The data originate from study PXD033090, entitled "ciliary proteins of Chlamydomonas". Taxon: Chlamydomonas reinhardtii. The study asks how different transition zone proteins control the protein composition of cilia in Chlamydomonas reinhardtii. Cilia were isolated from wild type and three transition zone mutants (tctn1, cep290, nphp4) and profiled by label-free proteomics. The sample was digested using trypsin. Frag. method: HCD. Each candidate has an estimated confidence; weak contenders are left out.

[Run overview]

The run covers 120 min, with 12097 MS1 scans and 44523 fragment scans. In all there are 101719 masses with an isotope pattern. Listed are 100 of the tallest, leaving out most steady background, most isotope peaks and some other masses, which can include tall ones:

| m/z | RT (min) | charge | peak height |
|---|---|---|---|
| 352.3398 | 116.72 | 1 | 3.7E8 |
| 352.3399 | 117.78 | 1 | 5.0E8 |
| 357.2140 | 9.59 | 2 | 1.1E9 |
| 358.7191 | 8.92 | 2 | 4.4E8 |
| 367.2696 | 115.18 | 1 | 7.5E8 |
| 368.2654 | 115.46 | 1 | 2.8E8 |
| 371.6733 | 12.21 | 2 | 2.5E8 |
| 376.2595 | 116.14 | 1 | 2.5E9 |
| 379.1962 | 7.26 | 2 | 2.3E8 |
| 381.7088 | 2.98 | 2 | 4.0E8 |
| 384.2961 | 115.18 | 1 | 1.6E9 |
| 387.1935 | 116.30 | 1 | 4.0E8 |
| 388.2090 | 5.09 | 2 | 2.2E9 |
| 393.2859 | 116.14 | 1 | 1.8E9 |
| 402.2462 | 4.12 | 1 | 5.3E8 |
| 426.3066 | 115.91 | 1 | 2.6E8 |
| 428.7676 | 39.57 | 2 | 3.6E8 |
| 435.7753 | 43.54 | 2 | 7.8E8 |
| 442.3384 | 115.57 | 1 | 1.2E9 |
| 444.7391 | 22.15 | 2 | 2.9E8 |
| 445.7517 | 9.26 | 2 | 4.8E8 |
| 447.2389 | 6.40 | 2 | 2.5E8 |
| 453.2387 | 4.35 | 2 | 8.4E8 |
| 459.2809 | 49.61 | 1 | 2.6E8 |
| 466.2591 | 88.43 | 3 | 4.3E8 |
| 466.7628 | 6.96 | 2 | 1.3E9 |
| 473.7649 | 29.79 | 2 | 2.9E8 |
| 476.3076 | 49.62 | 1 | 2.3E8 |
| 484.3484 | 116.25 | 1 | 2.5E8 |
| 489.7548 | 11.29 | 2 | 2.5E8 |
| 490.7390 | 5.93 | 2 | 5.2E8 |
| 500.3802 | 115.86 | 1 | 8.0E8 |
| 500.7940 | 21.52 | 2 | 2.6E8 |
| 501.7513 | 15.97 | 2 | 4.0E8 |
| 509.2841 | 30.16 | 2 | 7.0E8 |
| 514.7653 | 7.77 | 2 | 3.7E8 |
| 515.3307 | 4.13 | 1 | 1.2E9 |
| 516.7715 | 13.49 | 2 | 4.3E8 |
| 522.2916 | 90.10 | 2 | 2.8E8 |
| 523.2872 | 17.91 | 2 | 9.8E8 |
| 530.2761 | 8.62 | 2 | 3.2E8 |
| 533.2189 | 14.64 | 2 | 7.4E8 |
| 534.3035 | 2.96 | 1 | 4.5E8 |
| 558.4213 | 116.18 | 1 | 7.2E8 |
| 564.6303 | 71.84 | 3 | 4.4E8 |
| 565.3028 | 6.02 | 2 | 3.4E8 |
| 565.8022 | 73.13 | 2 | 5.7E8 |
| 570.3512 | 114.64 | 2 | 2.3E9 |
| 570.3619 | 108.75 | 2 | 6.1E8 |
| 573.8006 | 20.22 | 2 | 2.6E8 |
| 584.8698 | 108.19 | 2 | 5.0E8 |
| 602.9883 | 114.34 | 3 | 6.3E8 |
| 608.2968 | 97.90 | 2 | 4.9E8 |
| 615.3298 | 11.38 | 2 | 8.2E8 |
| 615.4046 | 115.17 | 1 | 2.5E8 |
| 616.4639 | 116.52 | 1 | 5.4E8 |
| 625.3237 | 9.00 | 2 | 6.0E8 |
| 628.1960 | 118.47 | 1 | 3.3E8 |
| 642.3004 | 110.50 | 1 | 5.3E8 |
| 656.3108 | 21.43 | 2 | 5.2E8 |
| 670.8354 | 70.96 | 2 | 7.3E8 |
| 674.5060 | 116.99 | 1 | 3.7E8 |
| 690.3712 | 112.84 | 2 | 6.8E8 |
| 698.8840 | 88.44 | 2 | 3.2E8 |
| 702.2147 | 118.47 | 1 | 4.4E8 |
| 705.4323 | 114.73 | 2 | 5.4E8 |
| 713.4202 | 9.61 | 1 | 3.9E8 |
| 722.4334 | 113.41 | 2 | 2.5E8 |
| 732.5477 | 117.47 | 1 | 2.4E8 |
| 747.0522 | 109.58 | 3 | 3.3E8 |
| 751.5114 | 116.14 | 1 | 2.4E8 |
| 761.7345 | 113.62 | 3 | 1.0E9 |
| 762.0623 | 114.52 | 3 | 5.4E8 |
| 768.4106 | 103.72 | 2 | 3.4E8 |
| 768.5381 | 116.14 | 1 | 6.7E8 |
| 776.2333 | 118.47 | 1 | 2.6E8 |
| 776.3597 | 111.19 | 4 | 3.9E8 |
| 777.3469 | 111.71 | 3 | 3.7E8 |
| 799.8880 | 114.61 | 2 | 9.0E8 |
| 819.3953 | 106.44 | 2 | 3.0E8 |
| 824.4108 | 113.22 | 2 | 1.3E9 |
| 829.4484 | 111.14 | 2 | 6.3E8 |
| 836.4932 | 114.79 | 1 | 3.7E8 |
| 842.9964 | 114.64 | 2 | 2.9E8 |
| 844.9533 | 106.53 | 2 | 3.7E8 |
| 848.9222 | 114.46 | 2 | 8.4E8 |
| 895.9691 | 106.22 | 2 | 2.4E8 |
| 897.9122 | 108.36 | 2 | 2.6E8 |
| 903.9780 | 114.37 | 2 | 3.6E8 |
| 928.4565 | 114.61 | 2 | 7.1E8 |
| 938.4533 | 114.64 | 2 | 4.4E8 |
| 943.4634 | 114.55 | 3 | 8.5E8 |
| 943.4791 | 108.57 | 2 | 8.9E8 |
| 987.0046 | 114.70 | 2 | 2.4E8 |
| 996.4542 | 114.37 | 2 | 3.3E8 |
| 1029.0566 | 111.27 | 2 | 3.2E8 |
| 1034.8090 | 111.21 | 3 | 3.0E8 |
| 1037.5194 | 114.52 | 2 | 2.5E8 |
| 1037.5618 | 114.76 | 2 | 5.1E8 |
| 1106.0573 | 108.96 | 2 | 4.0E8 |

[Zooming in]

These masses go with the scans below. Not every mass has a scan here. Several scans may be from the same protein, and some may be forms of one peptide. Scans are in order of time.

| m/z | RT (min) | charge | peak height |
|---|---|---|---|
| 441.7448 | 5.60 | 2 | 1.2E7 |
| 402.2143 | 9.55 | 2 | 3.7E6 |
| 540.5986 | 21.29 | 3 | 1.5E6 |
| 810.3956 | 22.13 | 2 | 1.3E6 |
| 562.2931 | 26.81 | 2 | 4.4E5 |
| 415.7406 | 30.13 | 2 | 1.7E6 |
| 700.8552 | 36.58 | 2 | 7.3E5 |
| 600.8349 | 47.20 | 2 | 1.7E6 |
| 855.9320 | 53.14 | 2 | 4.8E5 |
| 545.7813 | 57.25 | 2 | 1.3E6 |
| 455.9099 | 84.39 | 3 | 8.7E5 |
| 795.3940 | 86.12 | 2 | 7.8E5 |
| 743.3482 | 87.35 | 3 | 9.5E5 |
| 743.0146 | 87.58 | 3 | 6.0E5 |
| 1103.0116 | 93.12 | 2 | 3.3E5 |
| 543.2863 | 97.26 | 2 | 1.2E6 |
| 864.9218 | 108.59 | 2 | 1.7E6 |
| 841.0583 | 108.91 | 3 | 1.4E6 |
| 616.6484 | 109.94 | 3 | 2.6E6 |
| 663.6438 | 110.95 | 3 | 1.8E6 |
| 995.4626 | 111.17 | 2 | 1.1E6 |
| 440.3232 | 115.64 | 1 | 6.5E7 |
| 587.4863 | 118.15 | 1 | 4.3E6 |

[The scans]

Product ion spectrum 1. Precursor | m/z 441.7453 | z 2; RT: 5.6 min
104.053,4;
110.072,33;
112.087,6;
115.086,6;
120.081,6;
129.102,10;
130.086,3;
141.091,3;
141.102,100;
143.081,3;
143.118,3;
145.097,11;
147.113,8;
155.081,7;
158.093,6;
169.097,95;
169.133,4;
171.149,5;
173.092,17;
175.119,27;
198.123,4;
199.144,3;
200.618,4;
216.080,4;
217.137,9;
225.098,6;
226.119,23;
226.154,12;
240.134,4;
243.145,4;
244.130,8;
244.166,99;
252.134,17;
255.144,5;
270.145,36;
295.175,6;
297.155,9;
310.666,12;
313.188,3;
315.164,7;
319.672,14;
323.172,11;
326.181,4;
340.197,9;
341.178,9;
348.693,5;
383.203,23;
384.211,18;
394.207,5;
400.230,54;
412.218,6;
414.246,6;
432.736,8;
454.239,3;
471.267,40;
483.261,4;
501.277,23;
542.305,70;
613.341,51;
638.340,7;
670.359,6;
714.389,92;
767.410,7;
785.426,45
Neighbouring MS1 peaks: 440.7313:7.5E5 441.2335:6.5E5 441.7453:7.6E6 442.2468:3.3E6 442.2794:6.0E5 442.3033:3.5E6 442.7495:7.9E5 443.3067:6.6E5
Top hit: PATAAAPAGR
Match confidence: probable
Could also be: none
Marked peaks:
112.087 imm. R-NH3
115.086 internal AA-CO
141.102 a2+
143.081 internal AA
145.097 internal AT-CO
155.081 internal AT-H2O
158.093 y1-NH3+
169.097 b2+
173.092 internal AT
175.119 y1+
226.119 internal PAG
240.134 internal AAP
244.130 internal ATA
252.134 b3-H2O+
270.145 b3+
297.155 internal APAG
313.188 a4+
315.164 internal ATAA
323.172 b4-H2O+
341.178 b4+
348.693 y8-H2O++
383.203 y4-NH3+
384.211 y9-H2O++
394.207 b5-H2O+
400.230 y4+
412.218 b5+
432.736 precursor-H2O++
454.239 y5-NH3+
471.267 y5+
483.261 b6+
542.305 y6+
613.341 y7+
714.389 y8+
767.410 y9-H2O+
785.426 y9+

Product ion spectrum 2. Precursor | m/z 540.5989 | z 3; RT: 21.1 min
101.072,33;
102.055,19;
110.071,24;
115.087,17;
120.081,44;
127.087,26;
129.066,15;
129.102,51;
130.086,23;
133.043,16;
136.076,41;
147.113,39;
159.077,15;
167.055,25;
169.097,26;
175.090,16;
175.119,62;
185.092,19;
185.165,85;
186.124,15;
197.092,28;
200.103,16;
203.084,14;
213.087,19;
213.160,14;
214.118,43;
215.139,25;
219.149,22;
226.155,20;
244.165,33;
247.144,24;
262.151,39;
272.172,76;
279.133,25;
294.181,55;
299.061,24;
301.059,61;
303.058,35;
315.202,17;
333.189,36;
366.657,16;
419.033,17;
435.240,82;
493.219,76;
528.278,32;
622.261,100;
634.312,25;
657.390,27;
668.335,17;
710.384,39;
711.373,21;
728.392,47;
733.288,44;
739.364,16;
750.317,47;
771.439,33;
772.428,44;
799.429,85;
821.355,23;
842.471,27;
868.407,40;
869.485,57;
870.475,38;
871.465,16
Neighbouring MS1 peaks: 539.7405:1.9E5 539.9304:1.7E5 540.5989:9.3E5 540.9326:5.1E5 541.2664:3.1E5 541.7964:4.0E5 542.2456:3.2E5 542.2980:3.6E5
Top hit: LREELSAAQEC[Carbamidomethyl]ASR
Match confidence: confident
Could also be: none
Marked peaks:
101.072 imm. Q
102.055 imm. E
127.087 b2-NH3++
133.043 imm. C(cam)
175.119 y1+
262.151 y2+
333.189 y3+
366.657 y6-H2O++
493.219 y4+
528.278 b4+
622.261 y5+
710.384 b6-H2O+
711.373 b6-NH3+
728.392 b6+
733.288 y6-NH3+
750.317 y6+
771.439 a7+
799.429 b7+
821.355 y7+
842.471 a8+
870.475 b8+

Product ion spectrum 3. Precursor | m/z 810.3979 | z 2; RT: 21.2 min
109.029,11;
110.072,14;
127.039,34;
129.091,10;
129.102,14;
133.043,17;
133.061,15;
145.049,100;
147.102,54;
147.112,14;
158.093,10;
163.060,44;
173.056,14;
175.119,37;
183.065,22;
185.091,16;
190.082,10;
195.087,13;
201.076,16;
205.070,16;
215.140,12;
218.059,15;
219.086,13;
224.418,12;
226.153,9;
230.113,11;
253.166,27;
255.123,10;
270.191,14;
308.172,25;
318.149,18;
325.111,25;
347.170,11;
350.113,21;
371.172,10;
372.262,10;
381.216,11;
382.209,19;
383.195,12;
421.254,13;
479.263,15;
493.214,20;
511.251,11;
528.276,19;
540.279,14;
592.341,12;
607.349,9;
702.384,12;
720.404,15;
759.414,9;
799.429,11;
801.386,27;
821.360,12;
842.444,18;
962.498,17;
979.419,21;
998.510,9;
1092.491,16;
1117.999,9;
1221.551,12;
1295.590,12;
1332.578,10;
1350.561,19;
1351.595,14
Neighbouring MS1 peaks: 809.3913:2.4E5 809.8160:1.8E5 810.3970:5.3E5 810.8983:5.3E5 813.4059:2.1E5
The same neutral mass as scan 2, in a different charge state and at about the same time. Recurring here: that scan's b4+, b7+, y1+, y4+ and y7+.
Top hit: LREELSAAQEC[Carbamidomethyl]ASR
Match confidence: confident
Could also be: none
Marked peaks:
133.043 imm. C(cam)
158.093 y1-NH3+
175.119 y1+
230.113 internal SAA
253.166 b2-NH3+
270.191 b2+
382.209 b3-NH3+
493.214 y4+
511.251 b4-NH3+
528.276 b4+
799.429 b7+
801.386 precursor-H2O++
821.360 y7+
979.419 y9+
998.510 b9+
1092.491 y10+
1221.551 y11+
1332.578 y12-H2O+

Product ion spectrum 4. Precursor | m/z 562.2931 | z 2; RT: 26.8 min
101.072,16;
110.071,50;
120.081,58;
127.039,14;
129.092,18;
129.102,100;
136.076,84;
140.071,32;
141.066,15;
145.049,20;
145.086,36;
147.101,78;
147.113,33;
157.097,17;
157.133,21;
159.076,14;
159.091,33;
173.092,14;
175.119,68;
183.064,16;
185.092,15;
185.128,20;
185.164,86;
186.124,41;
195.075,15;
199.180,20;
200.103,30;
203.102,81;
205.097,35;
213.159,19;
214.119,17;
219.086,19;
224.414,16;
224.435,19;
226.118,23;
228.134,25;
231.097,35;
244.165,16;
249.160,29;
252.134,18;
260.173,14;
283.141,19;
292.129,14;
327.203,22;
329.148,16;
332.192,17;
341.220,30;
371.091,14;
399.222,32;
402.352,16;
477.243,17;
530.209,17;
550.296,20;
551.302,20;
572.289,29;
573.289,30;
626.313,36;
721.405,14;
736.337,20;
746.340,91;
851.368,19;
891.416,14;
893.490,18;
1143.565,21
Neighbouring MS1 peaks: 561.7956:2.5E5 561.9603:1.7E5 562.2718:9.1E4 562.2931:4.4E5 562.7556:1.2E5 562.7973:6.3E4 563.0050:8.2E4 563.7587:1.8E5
Top hit: TATEGLYGGVR
Match confidence: unlikely
Could also be: none
Marked peaks:
136.076 imm. Y
173.092 b2+
175.119 y1+
551.302 y5+
573.289 b6+
721.405 y7+
736.337 b7+

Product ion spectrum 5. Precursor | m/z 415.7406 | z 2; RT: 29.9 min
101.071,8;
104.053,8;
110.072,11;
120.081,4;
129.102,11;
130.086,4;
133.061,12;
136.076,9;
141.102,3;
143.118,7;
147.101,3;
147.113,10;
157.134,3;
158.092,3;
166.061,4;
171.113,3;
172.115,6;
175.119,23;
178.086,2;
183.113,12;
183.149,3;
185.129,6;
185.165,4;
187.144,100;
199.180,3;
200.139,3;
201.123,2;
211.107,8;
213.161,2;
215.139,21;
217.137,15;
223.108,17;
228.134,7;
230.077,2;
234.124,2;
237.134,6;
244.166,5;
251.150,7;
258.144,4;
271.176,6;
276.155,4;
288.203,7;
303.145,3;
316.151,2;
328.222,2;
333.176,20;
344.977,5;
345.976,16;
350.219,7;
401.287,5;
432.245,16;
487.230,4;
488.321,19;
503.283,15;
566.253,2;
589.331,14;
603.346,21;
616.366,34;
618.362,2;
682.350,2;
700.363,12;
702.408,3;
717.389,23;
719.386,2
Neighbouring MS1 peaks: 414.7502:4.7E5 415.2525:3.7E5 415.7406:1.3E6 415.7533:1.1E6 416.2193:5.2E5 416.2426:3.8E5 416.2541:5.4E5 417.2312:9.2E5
Top hit: LNDSLLR
Match confidence: confident
Could also be: none
Marked peaks:
158.092 y1-NH3+
175.119 y1+
200.139 a2+
211.107 b2-NH3+
228.134 b2+
271.176 y2-NH3+
288.203 y2+
316.151 internal DSL
401.287 y3+
488.321 y4+
603.346 y5+
700.363 y6-NH3+
717.389 y6+
Probably mixed in: TLLAVGEK (2+, m/z 415.75): y1+ 147.113, b2+ 215.139, y2+ 276.155, b3+ 328.222, y3+ 333.176, y4+ 432.245, y5+ 503.283, y6+ 616.366

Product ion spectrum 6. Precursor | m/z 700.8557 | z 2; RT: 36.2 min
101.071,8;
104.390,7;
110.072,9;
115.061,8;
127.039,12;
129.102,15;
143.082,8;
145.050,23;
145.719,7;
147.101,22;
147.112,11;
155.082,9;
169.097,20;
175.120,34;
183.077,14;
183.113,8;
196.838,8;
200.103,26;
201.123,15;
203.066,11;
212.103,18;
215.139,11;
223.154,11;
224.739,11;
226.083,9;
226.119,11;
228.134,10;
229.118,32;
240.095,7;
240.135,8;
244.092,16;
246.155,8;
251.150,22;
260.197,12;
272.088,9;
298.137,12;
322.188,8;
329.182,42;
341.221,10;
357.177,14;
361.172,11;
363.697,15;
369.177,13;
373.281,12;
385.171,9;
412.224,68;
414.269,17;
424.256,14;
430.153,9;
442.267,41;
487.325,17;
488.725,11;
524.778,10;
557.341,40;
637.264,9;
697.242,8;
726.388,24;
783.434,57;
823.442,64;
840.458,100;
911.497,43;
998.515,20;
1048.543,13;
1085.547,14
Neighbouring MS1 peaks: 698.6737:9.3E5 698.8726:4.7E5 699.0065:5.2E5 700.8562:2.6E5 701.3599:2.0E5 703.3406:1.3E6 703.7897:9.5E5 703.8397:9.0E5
Top hit: IDSSSAGPEPTLAR
Match confidence: confident
Could also be: none
Marked peaks:
155.082 internal GP
175.120 y1+
201.123 a2+
203.066 internal DS
215.139 internal TL
226.119 internal AGP
229.118 b2+
246.155 y2+
298.137 b3-H2O+
385.171 b4-H2O+
412.224 y8-NH3++
557.341 y5+
783.434 y7+
823.442 y8-NH3+
840.458 y8+
911.497 y9+
998.515 y10+
1085.547 y11+

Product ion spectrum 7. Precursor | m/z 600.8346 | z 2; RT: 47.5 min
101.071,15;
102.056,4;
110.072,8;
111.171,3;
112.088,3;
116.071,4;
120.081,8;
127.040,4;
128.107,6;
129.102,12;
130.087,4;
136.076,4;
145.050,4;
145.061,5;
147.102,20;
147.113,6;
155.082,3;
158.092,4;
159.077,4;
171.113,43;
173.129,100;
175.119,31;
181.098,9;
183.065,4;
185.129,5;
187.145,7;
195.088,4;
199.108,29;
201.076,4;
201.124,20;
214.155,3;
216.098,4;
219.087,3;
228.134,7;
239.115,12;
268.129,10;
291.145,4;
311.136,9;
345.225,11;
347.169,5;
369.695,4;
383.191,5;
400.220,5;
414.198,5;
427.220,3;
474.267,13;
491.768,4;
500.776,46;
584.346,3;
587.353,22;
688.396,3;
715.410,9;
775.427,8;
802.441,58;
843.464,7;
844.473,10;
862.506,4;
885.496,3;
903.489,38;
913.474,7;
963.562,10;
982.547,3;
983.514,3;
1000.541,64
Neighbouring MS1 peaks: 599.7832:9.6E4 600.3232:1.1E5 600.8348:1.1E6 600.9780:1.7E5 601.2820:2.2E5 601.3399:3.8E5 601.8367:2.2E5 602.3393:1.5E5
Top hit: TVPTSQLEAVR
Match confidence: confident
Could also be: none
Marked peaks:
101.071 imm. Q
102.056 imm. E
112.088 imm. R-NH3
158.092 y1-NH3+
171.113 internal AV
173.129 a2+
175.119 y1+
181.098 internal PT-H2O
199.108 internal PT
201.124 b2+
216.098 internal SQ
345.225 y3+
414.198 internal PTSQ
474.267 y4+
491.768 y9-H2O++
500.776 y9++
587.353 y5+
715.410 y6+
802.441 y7+
903.489 y8+
983.514 y9-NH3+
1000.541 y9+

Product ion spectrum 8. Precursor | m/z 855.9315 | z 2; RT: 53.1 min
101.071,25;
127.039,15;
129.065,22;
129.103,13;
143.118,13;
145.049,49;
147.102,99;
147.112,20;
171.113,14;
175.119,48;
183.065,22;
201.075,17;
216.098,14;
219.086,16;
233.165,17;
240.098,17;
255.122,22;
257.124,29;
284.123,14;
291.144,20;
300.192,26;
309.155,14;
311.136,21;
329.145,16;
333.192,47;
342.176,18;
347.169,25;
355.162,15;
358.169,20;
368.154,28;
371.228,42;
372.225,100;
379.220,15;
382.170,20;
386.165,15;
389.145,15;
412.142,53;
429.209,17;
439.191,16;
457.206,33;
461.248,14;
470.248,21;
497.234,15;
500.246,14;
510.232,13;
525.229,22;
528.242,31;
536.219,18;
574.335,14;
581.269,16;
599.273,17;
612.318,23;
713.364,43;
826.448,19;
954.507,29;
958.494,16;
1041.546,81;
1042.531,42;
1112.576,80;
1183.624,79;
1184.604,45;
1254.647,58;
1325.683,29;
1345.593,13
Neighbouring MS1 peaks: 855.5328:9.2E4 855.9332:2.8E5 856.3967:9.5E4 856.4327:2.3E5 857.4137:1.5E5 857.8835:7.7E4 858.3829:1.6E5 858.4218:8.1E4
Top hit: GAEGAAAAASQLTAASHAR
Match confidence: confident
Could also be: none
Marked peaks:
101.071 a2+
129.065 b2+
175.119 y1+
216.098 internal SQ
240.098 b3-H2O+
329.145 internal AEGA
358.169 a5+
368.154 b5-H2O+
386.165 b5+
429.209 a6+
439.191 b6-H2O+
457.206 b6+
470.248 y4+
500.246 a7+
510.232 b7-H2O+
528.242 b7+
581.269 b8-H2O+
599.273 b8+
612.318 y6+
713.364 y7+
826.448 y8+
954.507 y9+
1041.546 y10+
1112.576 y11+
1183.624 y12+
1254.647 y13+
1325.683 y14+

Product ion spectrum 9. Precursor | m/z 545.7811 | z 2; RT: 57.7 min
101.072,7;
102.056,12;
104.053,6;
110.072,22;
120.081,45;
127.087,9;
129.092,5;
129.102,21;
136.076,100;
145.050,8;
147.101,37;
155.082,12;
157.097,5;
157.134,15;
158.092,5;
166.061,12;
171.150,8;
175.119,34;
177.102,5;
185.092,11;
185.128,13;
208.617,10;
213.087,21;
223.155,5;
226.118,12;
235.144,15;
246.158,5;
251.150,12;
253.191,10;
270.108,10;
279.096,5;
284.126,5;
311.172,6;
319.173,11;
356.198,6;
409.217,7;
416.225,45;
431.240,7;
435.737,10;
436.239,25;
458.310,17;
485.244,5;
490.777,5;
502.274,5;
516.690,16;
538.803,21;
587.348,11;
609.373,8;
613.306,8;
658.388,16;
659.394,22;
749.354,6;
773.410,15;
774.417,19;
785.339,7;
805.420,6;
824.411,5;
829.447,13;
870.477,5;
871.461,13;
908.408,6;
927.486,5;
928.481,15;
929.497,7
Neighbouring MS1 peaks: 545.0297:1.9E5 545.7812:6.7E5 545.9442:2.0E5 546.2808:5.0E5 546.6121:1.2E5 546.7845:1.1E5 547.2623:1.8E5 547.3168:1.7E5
Top hit: YGPDAEALVR
Match confidence: confident
Could also be: none
Marked peaks:
102.056 imm. E
136.076 imm. Y
158.092 y1-NH3+
175.119 y1+
270.108 internal GPD
284.126 internal PDA
435.737 y8++
458.310 y4+
587.348 y5+
658.388 y6+
773.410 y7+
870.477 y8+
927.486 y9+

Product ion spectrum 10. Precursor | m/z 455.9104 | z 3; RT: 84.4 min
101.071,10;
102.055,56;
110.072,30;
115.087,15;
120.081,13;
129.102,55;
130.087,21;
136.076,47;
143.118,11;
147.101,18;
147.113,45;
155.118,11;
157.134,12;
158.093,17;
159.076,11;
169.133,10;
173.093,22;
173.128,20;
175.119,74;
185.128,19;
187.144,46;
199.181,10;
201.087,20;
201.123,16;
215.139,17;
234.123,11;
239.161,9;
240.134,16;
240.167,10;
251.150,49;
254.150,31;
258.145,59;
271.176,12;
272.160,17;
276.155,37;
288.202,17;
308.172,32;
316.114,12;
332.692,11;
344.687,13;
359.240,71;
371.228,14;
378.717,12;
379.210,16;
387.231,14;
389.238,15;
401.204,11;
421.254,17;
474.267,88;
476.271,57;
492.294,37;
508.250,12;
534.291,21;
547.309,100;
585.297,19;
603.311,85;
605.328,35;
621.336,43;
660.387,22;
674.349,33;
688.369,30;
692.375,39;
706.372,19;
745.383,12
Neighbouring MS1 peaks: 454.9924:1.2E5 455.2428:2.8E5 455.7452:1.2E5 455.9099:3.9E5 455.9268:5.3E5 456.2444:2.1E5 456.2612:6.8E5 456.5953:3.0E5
Top hit: LHGLAEAAEDALR
Match confidence: confident
Could also be: none
Marked peaks:
102.055 imm. E
110.072 imm. H
158.093 y1-NH3+
175.119 y1+
251.150 b2+
271.176 y2-NH3+
288.202 y2+
308.172 b3+
316.114 internal AED
359.240 y3+
379.210 internal HGLA
421.254 b4+
474.267 y4+
492.294 b5+
585.297 y5-H2O+
603.311 y5+
621.336 b6+
674.349 y6+
692.375 b7+
745.383 y7+
Probably mixed in: KELYATIASLEK (3+, m/z 455.93): y1+ 147.113, b2+ 258.145, y2+ 276.155, b3+ 371.228, y3+ 389.238, y4+ 476.271, b4+ 534.291, y5+ 547.309, b5+ 605.328, b6+ 706.372

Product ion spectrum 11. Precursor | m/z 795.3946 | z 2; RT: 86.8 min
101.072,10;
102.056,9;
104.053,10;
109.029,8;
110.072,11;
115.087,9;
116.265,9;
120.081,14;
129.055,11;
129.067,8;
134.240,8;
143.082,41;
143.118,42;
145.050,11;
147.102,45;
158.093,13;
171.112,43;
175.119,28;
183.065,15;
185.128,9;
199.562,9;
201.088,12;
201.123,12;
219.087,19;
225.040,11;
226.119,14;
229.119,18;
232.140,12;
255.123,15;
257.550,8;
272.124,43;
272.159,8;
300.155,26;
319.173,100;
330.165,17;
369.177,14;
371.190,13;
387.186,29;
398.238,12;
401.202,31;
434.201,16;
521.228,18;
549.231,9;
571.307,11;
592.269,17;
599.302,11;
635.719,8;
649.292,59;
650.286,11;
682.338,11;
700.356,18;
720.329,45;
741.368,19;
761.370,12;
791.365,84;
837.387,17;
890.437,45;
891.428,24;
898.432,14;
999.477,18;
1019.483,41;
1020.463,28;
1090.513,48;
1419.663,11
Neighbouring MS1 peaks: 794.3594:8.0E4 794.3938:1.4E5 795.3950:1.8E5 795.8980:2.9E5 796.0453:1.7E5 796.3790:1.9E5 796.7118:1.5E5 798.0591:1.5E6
Top hit: AVTDLAEVAAGASDGSR
Match confidence: confident
Could also be: none
Marked peaks:
101.072 internal AG-CO
102.056 imm. E
115.087 internal AA-CO
129.067 internal AG
143.082 internal AA
143.118 a2+
158.093 y1-NH3+
171.112 b2+
175.119 y1+
185.128 internal LA
201.088 internal AE
201.123 internal VT
229.119 internal DL
272.159 b3+
300.155 internal DLA
319.173 y3+
330.165 internal TDL
369.177 b4-H2O+
371.190 internal AEVA
387.186 b4+
401.202 internal TDLA
434.201 y4+
521.228 y5+
571.307 b6+
592.269 y6+
649.292 y7+
682.338 b7-H2O+
700.356 b7+
720.329 y8+
791.365 y9+
890.437 y10+
1019.483 y11+
1090.513 y12+
1419.663 y15+

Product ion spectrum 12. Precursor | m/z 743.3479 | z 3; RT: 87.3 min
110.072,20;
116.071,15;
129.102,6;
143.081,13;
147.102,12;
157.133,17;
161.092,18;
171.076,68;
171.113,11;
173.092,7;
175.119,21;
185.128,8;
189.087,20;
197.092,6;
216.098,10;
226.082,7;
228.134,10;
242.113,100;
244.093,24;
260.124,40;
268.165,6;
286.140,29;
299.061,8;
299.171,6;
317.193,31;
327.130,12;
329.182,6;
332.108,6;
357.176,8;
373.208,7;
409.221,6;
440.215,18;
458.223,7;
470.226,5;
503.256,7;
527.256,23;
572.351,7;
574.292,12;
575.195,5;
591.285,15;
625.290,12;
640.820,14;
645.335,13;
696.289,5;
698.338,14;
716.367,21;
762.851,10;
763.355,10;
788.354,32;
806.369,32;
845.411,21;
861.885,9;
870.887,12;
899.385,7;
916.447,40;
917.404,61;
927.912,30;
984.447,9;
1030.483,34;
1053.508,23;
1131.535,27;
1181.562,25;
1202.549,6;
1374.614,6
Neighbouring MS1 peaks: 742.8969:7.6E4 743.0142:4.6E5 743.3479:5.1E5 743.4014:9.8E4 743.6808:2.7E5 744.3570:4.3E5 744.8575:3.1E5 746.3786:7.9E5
Top hit: STALNESEDVGAHAEAAAADAAR picked at isotope +1
Match confidence: confident
Could also be: none
Marked peaks:
110.072 imm. H
143.081 internal AA
157.133 internal AL-CO
161.092 a2+
171.076 b2-H2O+
173.092 internal TA
175.119 y1+
185.128 internal AL
189.087 b2+
216.098 internal NE-CO
226.082 internal NE-H2O
228.134 internal LN
242.113 b3-H2O+
244.093 internal NE
260.124 b3+
299.171 internal ALN
317.193 y3+
332.108 internal SED
357.176 internal LNE
373.208 b4+
470.226 b5-NH3+
503.256 y5+
527.256 y11++
574.292 y6+
591.285 y13++
640.820 y14++
645.335 y7+
698.338 y15++
716.367 y8+
762.851 y16++
763.355 y16++ M+1
806.369 y17++
845.411 y9+
861.885 y18-H2O++
870.887 y18++
916.447 y10+
927.912 y19++
984.447 y20++
1053.508 y11+
1181.562 y13+

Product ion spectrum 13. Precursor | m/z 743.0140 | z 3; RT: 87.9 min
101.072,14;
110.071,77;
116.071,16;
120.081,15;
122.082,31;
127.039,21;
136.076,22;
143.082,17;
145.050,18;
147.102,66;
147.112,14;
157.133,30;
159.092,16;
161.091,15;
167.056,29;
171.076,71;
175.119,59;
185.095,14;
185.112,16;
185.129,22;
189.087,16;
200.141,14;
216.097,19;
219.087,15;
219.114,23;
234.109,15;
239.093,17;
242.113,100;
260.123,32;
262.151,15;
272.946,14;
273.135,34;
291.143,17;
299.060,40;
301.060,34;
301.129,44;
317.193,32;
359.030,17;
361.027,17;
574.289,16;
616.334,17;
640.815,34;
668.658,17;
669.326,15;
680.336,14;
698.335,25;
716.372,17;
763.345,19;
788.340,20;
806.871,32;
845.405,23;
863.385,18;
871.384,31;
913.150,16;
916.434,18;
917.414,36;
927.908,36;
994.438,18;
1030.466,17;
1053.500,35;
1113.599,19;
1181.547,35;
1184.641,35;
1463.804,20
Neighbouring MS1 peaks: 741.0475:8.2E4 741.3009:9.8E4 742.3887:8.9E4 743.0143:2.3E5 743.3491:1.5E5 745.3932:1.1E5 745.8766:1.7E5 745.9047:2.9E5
Top hit: STALNESEDVGAHAEAAAADAAR
Match confidence: confident
Could also be: none
Marked peaks:
110.071 imm. H
161.091 a2+
171.076 b2-H2O+
175.119 y1+
189.087 b2+
242.113 b3-H2O+
260.123 b3+
317.193 y3+
574.289 y6+
640.815 y14++
698.335 y15++
716.372 y8+
845.405 y9+
916.434 y10+
927.908 y19++
1053.500 y11+
1181.547 y13+

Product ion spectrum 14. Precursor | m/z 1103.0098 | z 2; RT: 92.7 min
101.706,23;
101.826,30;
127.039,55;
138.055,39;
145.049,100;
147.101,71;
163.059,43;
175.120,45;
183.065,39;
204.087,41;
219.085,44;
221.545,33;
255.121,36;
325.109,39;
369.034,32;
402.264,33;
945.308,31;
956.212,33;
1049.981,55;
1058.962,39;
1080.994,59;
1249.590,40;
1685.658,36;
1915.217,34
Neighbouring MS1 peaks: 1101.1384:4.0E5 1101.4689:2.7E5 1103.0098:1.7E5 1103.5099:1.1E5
Top hit: no confident match

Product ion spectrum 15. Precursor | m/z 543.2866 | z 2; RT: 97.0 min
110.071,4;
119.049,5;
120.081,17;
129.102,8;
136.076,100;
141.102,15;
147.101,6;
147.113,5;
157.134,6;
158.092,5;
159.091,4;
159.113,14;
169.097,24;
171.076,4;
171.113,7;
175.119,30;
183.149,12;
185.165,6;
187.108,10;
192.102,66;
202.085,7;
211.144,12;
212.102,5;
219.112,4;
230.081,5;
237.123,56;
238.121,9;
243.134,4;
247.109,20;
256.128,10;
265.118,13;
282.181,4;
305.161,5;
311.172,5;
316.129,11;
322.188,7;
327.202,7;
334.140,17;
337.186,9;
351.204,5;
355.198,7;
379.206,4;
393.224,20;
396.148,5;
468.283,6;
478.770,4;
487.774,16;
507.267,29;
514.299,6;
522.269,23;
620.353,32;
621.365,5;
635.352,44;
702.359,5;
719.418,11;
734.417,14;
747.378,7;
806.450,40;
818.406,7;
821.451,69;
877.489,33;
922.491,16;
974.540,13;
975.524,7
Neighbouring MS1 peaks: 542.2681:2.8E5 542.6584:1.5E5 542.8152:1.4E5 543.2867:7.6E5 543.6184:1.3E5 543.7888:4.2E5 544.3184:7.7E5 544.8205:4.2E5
Top hit: YTSVLEAFR
Match confidence: confident
Could also be: none
Marked peaks:
120.081 imm. F
136.076 imm. Y
158.092 y1-NH3+
159.113 internal SV-CO
169.097 internal SV-H2O
175.119 y1+
187.108 internal SV
219.112 internal AF
237.123 a2+
243.134 internal LE
247.109 b2-H2O+
265.118 b2+
305.161 y2-NH3+
322.188 y2+
334.140 b3-H2O+
393.224 y3+
522.269 y4+
635.352 y5+
734.417 y6+
821.451 y7+
922.491 y8+

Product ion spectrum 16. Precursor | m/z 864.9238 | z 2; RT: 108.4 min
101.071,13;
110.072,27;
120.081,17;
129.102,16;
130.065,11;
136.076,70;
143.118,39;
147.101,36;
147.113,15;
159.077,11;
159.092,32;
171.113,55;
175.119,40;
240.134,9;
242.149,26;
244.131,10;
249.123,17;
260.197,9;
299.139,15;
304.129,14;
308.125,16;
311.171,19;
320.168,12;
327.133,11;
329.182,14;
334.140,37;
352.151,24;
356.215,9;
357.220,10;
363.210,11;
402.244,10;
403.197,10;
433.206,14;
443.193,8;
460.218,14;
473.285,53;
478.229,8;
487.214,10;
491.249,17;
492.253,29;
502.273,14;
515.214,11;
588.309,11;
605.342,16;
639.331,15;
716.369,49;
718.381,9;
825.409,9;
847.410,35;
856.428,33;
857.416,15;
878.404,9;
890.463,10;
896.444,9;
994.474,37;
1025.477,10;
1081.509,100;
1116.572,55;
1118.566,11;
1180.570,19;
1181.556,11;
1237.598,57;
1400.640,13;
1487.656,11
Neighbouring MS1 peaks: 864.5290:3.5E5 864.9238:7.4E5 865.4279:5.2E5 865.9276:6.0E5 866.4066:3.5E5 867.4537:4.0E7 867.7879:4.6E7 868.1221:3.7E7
Top hit: AVASYGVSFMGADAGAVR
Match confidence: confident
Could also be: none
Marked peaks:
120.081 imm. F
136.076 imm. Y
143.118 a2+
159.077 internal AS
171.113 b2+
175.119 y1+
242.149 b3+
244.131 internal GVS
308.125 internal SYG
311.171 b4-H2O+
329.182 b4+
402.244 y4+
473.285 y5+
588.309 y6+
716.369 y8+
847.410 y9+
994.474 y10+
1081.509 y11+
1180.570 y12+
1237.598 y13+

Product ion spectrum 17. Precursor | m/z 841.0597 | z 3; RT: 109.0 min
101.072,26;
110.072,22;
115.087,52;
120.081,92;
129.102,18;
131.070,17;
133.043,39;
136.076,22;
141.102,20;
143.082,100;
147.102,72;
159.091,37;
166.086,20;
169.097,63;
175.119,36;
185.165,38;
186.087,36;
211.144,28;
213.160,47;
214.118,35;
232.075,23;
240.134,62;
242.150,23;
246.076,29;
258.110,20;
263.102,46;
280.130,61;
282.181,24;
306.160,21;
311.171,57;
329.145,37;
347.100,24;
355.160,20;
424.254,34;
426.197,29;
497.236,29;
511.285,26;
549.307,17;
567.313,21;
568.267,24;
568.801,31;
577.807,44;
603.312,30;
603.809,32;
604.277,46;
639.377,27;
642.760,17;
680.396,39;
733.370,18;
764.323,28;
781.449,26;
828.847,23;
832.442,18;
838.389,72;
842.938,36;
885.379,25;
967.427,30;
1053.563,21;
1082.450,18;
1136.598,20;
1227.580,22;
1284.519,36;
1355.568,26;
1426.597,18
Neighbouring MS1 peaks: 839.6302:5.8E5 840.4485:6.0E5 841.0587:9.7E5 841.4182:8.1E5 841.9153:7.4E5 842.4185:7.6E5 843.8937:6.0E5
Top hit: AAADPAAALLETAASDDEPHGGSGGGGR
Match confidence: confident
Could also be: none
Marked peaks:
110.072 imm. H
115.087 a2+
143.082 b2+
175.119 y1+
214.118 b3+
240.134 internal PAA
258.110 internal AAD
311.171 internal PAAA
329.145 b4+
355.160 internal AADP
424.254 internal PAAAL
426.197 b5+
497.236 b6+
568.267 b7+
604.277 y8+
642.760 y14++
764.323 y17++
828.847 y18++
838.389 y10+
885.379 y19++
967.427 y11+
1082.450 y12+
1284.519 y14+
1355.568 y15+
1426.597 y16+

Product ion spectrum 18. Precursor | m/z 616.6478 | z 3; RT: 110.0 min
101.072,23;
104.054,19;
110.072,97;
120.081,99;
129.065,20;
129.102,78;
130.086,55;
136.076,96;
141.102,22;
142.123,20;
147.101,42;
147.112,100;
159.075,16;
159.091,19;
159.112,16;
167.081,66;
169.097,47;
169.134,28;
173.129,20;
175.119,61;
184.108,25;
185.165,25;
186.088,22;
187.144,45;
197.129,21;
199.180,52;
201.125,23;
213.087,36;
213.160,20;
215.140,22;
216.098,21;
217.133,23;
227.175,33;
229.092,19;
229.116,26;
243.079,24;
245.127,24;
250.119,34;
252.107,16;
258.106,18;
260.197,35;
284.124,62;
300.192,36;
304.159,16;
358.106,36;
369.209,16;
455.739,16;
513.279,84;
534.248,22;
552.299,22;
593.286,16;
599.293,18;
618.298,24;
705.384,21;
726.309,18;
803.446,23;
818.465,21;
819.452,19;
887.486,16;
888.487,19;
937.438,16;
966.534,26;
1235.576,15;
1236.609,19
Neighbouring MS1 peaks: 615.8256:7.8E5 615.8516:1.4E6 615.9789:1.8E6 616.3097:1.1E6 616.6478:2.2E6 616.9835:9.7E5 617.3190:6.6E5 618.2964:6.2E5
Top hit: no peptide assigned

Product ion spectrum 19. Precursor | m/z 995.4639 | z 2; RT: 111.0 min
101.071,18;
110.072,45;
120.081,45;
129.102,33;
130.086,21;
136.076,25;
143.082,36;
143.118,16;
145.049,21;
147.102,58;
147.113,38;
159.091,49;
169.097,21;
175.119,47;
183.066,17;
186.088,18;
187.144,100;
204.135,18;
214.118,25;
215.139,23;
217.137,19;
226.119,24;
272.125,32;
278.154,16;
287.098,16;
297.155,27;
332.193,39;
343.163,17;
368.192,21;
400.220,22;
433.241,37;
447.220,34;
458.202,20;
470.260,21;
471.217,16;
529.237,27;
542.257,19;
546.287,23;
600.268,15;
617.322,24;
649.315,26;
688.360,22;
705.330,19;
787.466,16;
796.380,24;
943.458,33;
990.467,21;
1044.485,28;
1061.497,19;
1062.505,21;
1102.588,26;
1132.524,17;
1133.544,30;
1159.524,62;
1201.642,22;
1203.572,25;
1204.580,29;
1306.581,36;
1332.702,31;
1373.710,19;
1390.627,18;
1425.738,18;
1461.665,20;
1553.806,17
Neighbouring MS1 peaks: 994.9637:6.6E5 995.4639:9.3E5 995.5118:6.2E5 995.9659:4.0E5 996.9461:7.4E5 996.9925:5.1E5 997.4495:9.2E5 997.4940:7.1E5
Top hit: AAEWAADAAAAC[Carbamidomethyl]AAAAVDNAK picked at isotope +1
Match confidence: confident
Could also be: none
Marked peaks:
129.102 y1-H2O+
130.086 y1-NH3+
143.082 b2+
147.113 y1+
159.091 imm. W
214.118 internal AAA
272.125 b3+
332.193 y3+
447.220 y4+
458.202 b4+
529.237 b5+
546.287 y5+
600.268 b6+
617.322 y6+
688.360 y7+
990.467 y10+
1044.485 y11-NH3+
1061.497 y11+
1062.505 y11+ M+1
1132.524 y12+
1203.572 y13+
1204.580 y13+ M+1

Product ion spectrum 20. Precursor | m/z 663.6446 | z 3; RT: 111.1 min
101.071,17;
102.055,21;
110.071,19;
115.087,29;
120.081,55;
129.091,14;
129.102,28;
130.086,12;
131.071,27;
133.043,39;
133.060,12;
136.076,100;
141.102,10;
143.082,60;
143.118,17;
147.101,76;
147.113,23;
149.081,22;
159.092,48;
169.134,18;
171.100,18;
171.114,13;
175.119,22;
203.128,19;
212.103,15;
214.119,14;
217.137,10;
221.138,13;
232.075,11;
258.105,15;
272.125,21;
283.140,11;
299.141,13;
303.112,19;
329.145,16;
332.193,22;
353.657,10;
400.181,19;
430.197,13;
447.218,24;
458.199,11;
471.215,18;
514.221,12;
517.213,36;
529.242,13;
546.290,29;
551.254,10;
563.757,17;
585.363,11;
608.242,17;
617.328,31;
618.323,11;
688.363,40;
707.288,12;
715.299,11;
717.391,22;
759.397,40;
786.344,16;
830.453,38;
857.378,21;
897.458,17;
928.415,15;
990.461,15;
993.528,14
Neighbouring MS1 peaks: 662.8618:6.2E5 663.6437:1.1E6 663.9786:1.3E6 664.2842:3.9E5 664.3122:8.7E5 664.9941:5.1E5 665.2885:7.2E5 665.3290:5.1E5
Top hit: AAEWAADAAAAC[Carbamidomethyl]AAAAVDNAK
Match confidence: confident
Could also be: none
Marked peaks:
102.055 imm. E
115.087 a2+
129.102 y1-H2O+
130.086 y1-NH3+
133.043 imm. C(cam)
143.082 b2+
147.113 y1+
159.092 imm. W
214.119 internal AAA
272.125 b3+
303.112 internal AAC[Carbamidomethyl]
329.145 internal VDN
332.193 y3+
400.181 internal AVDN
430.197 y4-NH3+
447.218 y4+
458.199 b4+
529.242 b5+
546.290 y5+
617.328 y6+
688.363 y7+
715.299 b7+
759.397 y8+
786.344 b8+
857.378 b9+
928.415 b10+
990.461 y10+

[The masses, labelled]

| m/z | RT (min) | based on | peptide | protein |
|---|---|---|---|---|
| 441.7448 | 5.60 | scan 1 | PATAAAPAGR | - |
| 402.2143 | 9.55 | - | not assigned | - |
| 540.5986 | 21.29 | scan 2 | LREELSAAQEC[Carbamidomethyl]ASR | Uncharacterized protein (A0A2K3CT47) |
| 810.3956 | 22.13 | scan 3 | LREELSAAQEC[Carbamidomethyl]ASR | Uncharacterized protein (A0A2K3CT47) |
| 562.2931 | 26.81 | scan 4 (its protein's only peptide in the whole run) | TATEGLYGGVR (only a guess) | GHMP kinase N-terminal domain-containing protein (A0A2K3E2P4), if the peptide is right (rests on one peptide) |
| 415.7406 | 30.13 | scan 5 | LNDSLLR | Uncharacterized protein (A0A2K3CT47) |
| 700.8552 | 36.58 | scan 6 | IDSSSAGPEPTLAR | Uncharacterized protein (A0A2K3CT47) |
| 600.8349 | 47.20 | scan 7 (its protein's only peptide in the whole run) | TVPTSQLEAVR | Uncharacterized protein (A0A2K3DAY6) (rests on one peptide) |
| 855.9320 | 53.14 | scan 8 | GAEGAAAAASQLTAASHAR | Uncharacterized protein (A0A2K3CT47) |
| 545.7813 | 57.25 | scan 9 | YGPDAEALVR | Uncharacterized protein (A0A2K3CT47) |
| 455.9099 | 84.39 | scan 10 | LHGLAEAAEDALR | Uncharacterized protein (A0A2K3CT47) |
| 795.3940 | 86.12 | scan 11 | AVTDLAEVAAGASDGSR | Uncharacterized protein (A0A2K3CT47) |
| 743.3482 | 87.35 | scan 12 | STALNESEDVGAHAEAAAADAAR picked at isotope +1 | Uncharacterized protein (A0A2K3CT47) |
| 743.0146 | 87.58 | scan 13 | STALNESEDVGAHAEAAAADAAR | Uncharacterized protein (A0A2K3CT47) |
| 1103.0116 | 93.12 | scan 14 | not assigned | - |
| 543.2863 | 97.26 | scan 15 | YTSVLEAFR | Uncharacterized protein (A0A2K3CT47) |
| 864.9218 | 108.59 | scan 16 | AVASYGVSFMGADAGAVR | Uncharacterized protein (A0A2K3CT47) |
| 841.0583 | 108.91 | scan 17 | AAADPAAALLETAASDDEPHGGSGGGGR | Uncharacterized protein (A0A2K3CT47) |
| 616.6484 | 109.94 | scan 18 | not assigned | - |
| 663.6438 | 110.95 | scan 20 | AAEWAADAAAAC[Carbamidomethyl]AAAAVDNAK | Uncharacterized protein (A0A2K3CT47) |
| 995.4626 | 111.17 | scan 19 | AAEWAADAAAAC[Carbamidomethyl]AAAAVDNAK picked at isotope +1 | Uncharacterized protein (A0A2K3CT47) |
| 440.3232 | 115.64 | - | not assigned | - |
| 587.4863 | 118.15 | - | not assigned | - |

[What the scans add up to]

- Scans 2, 3, 5, 6, 8, 9, 10, 11, 12, 13, 15, 16, 17, 19 and 20: 12 peptides of Uncharacterized protein (CHLRE_16g654800v5, A0A2K3CT47). These scans cover residues 2117-2123, 2158-2175, 2417-2430, 2443-2486, 2666-2682, 2913-2925, 2936-2954, 2974-3001, 3141-3150, 3159-3167 and 3287-3300 of its 3392 residues.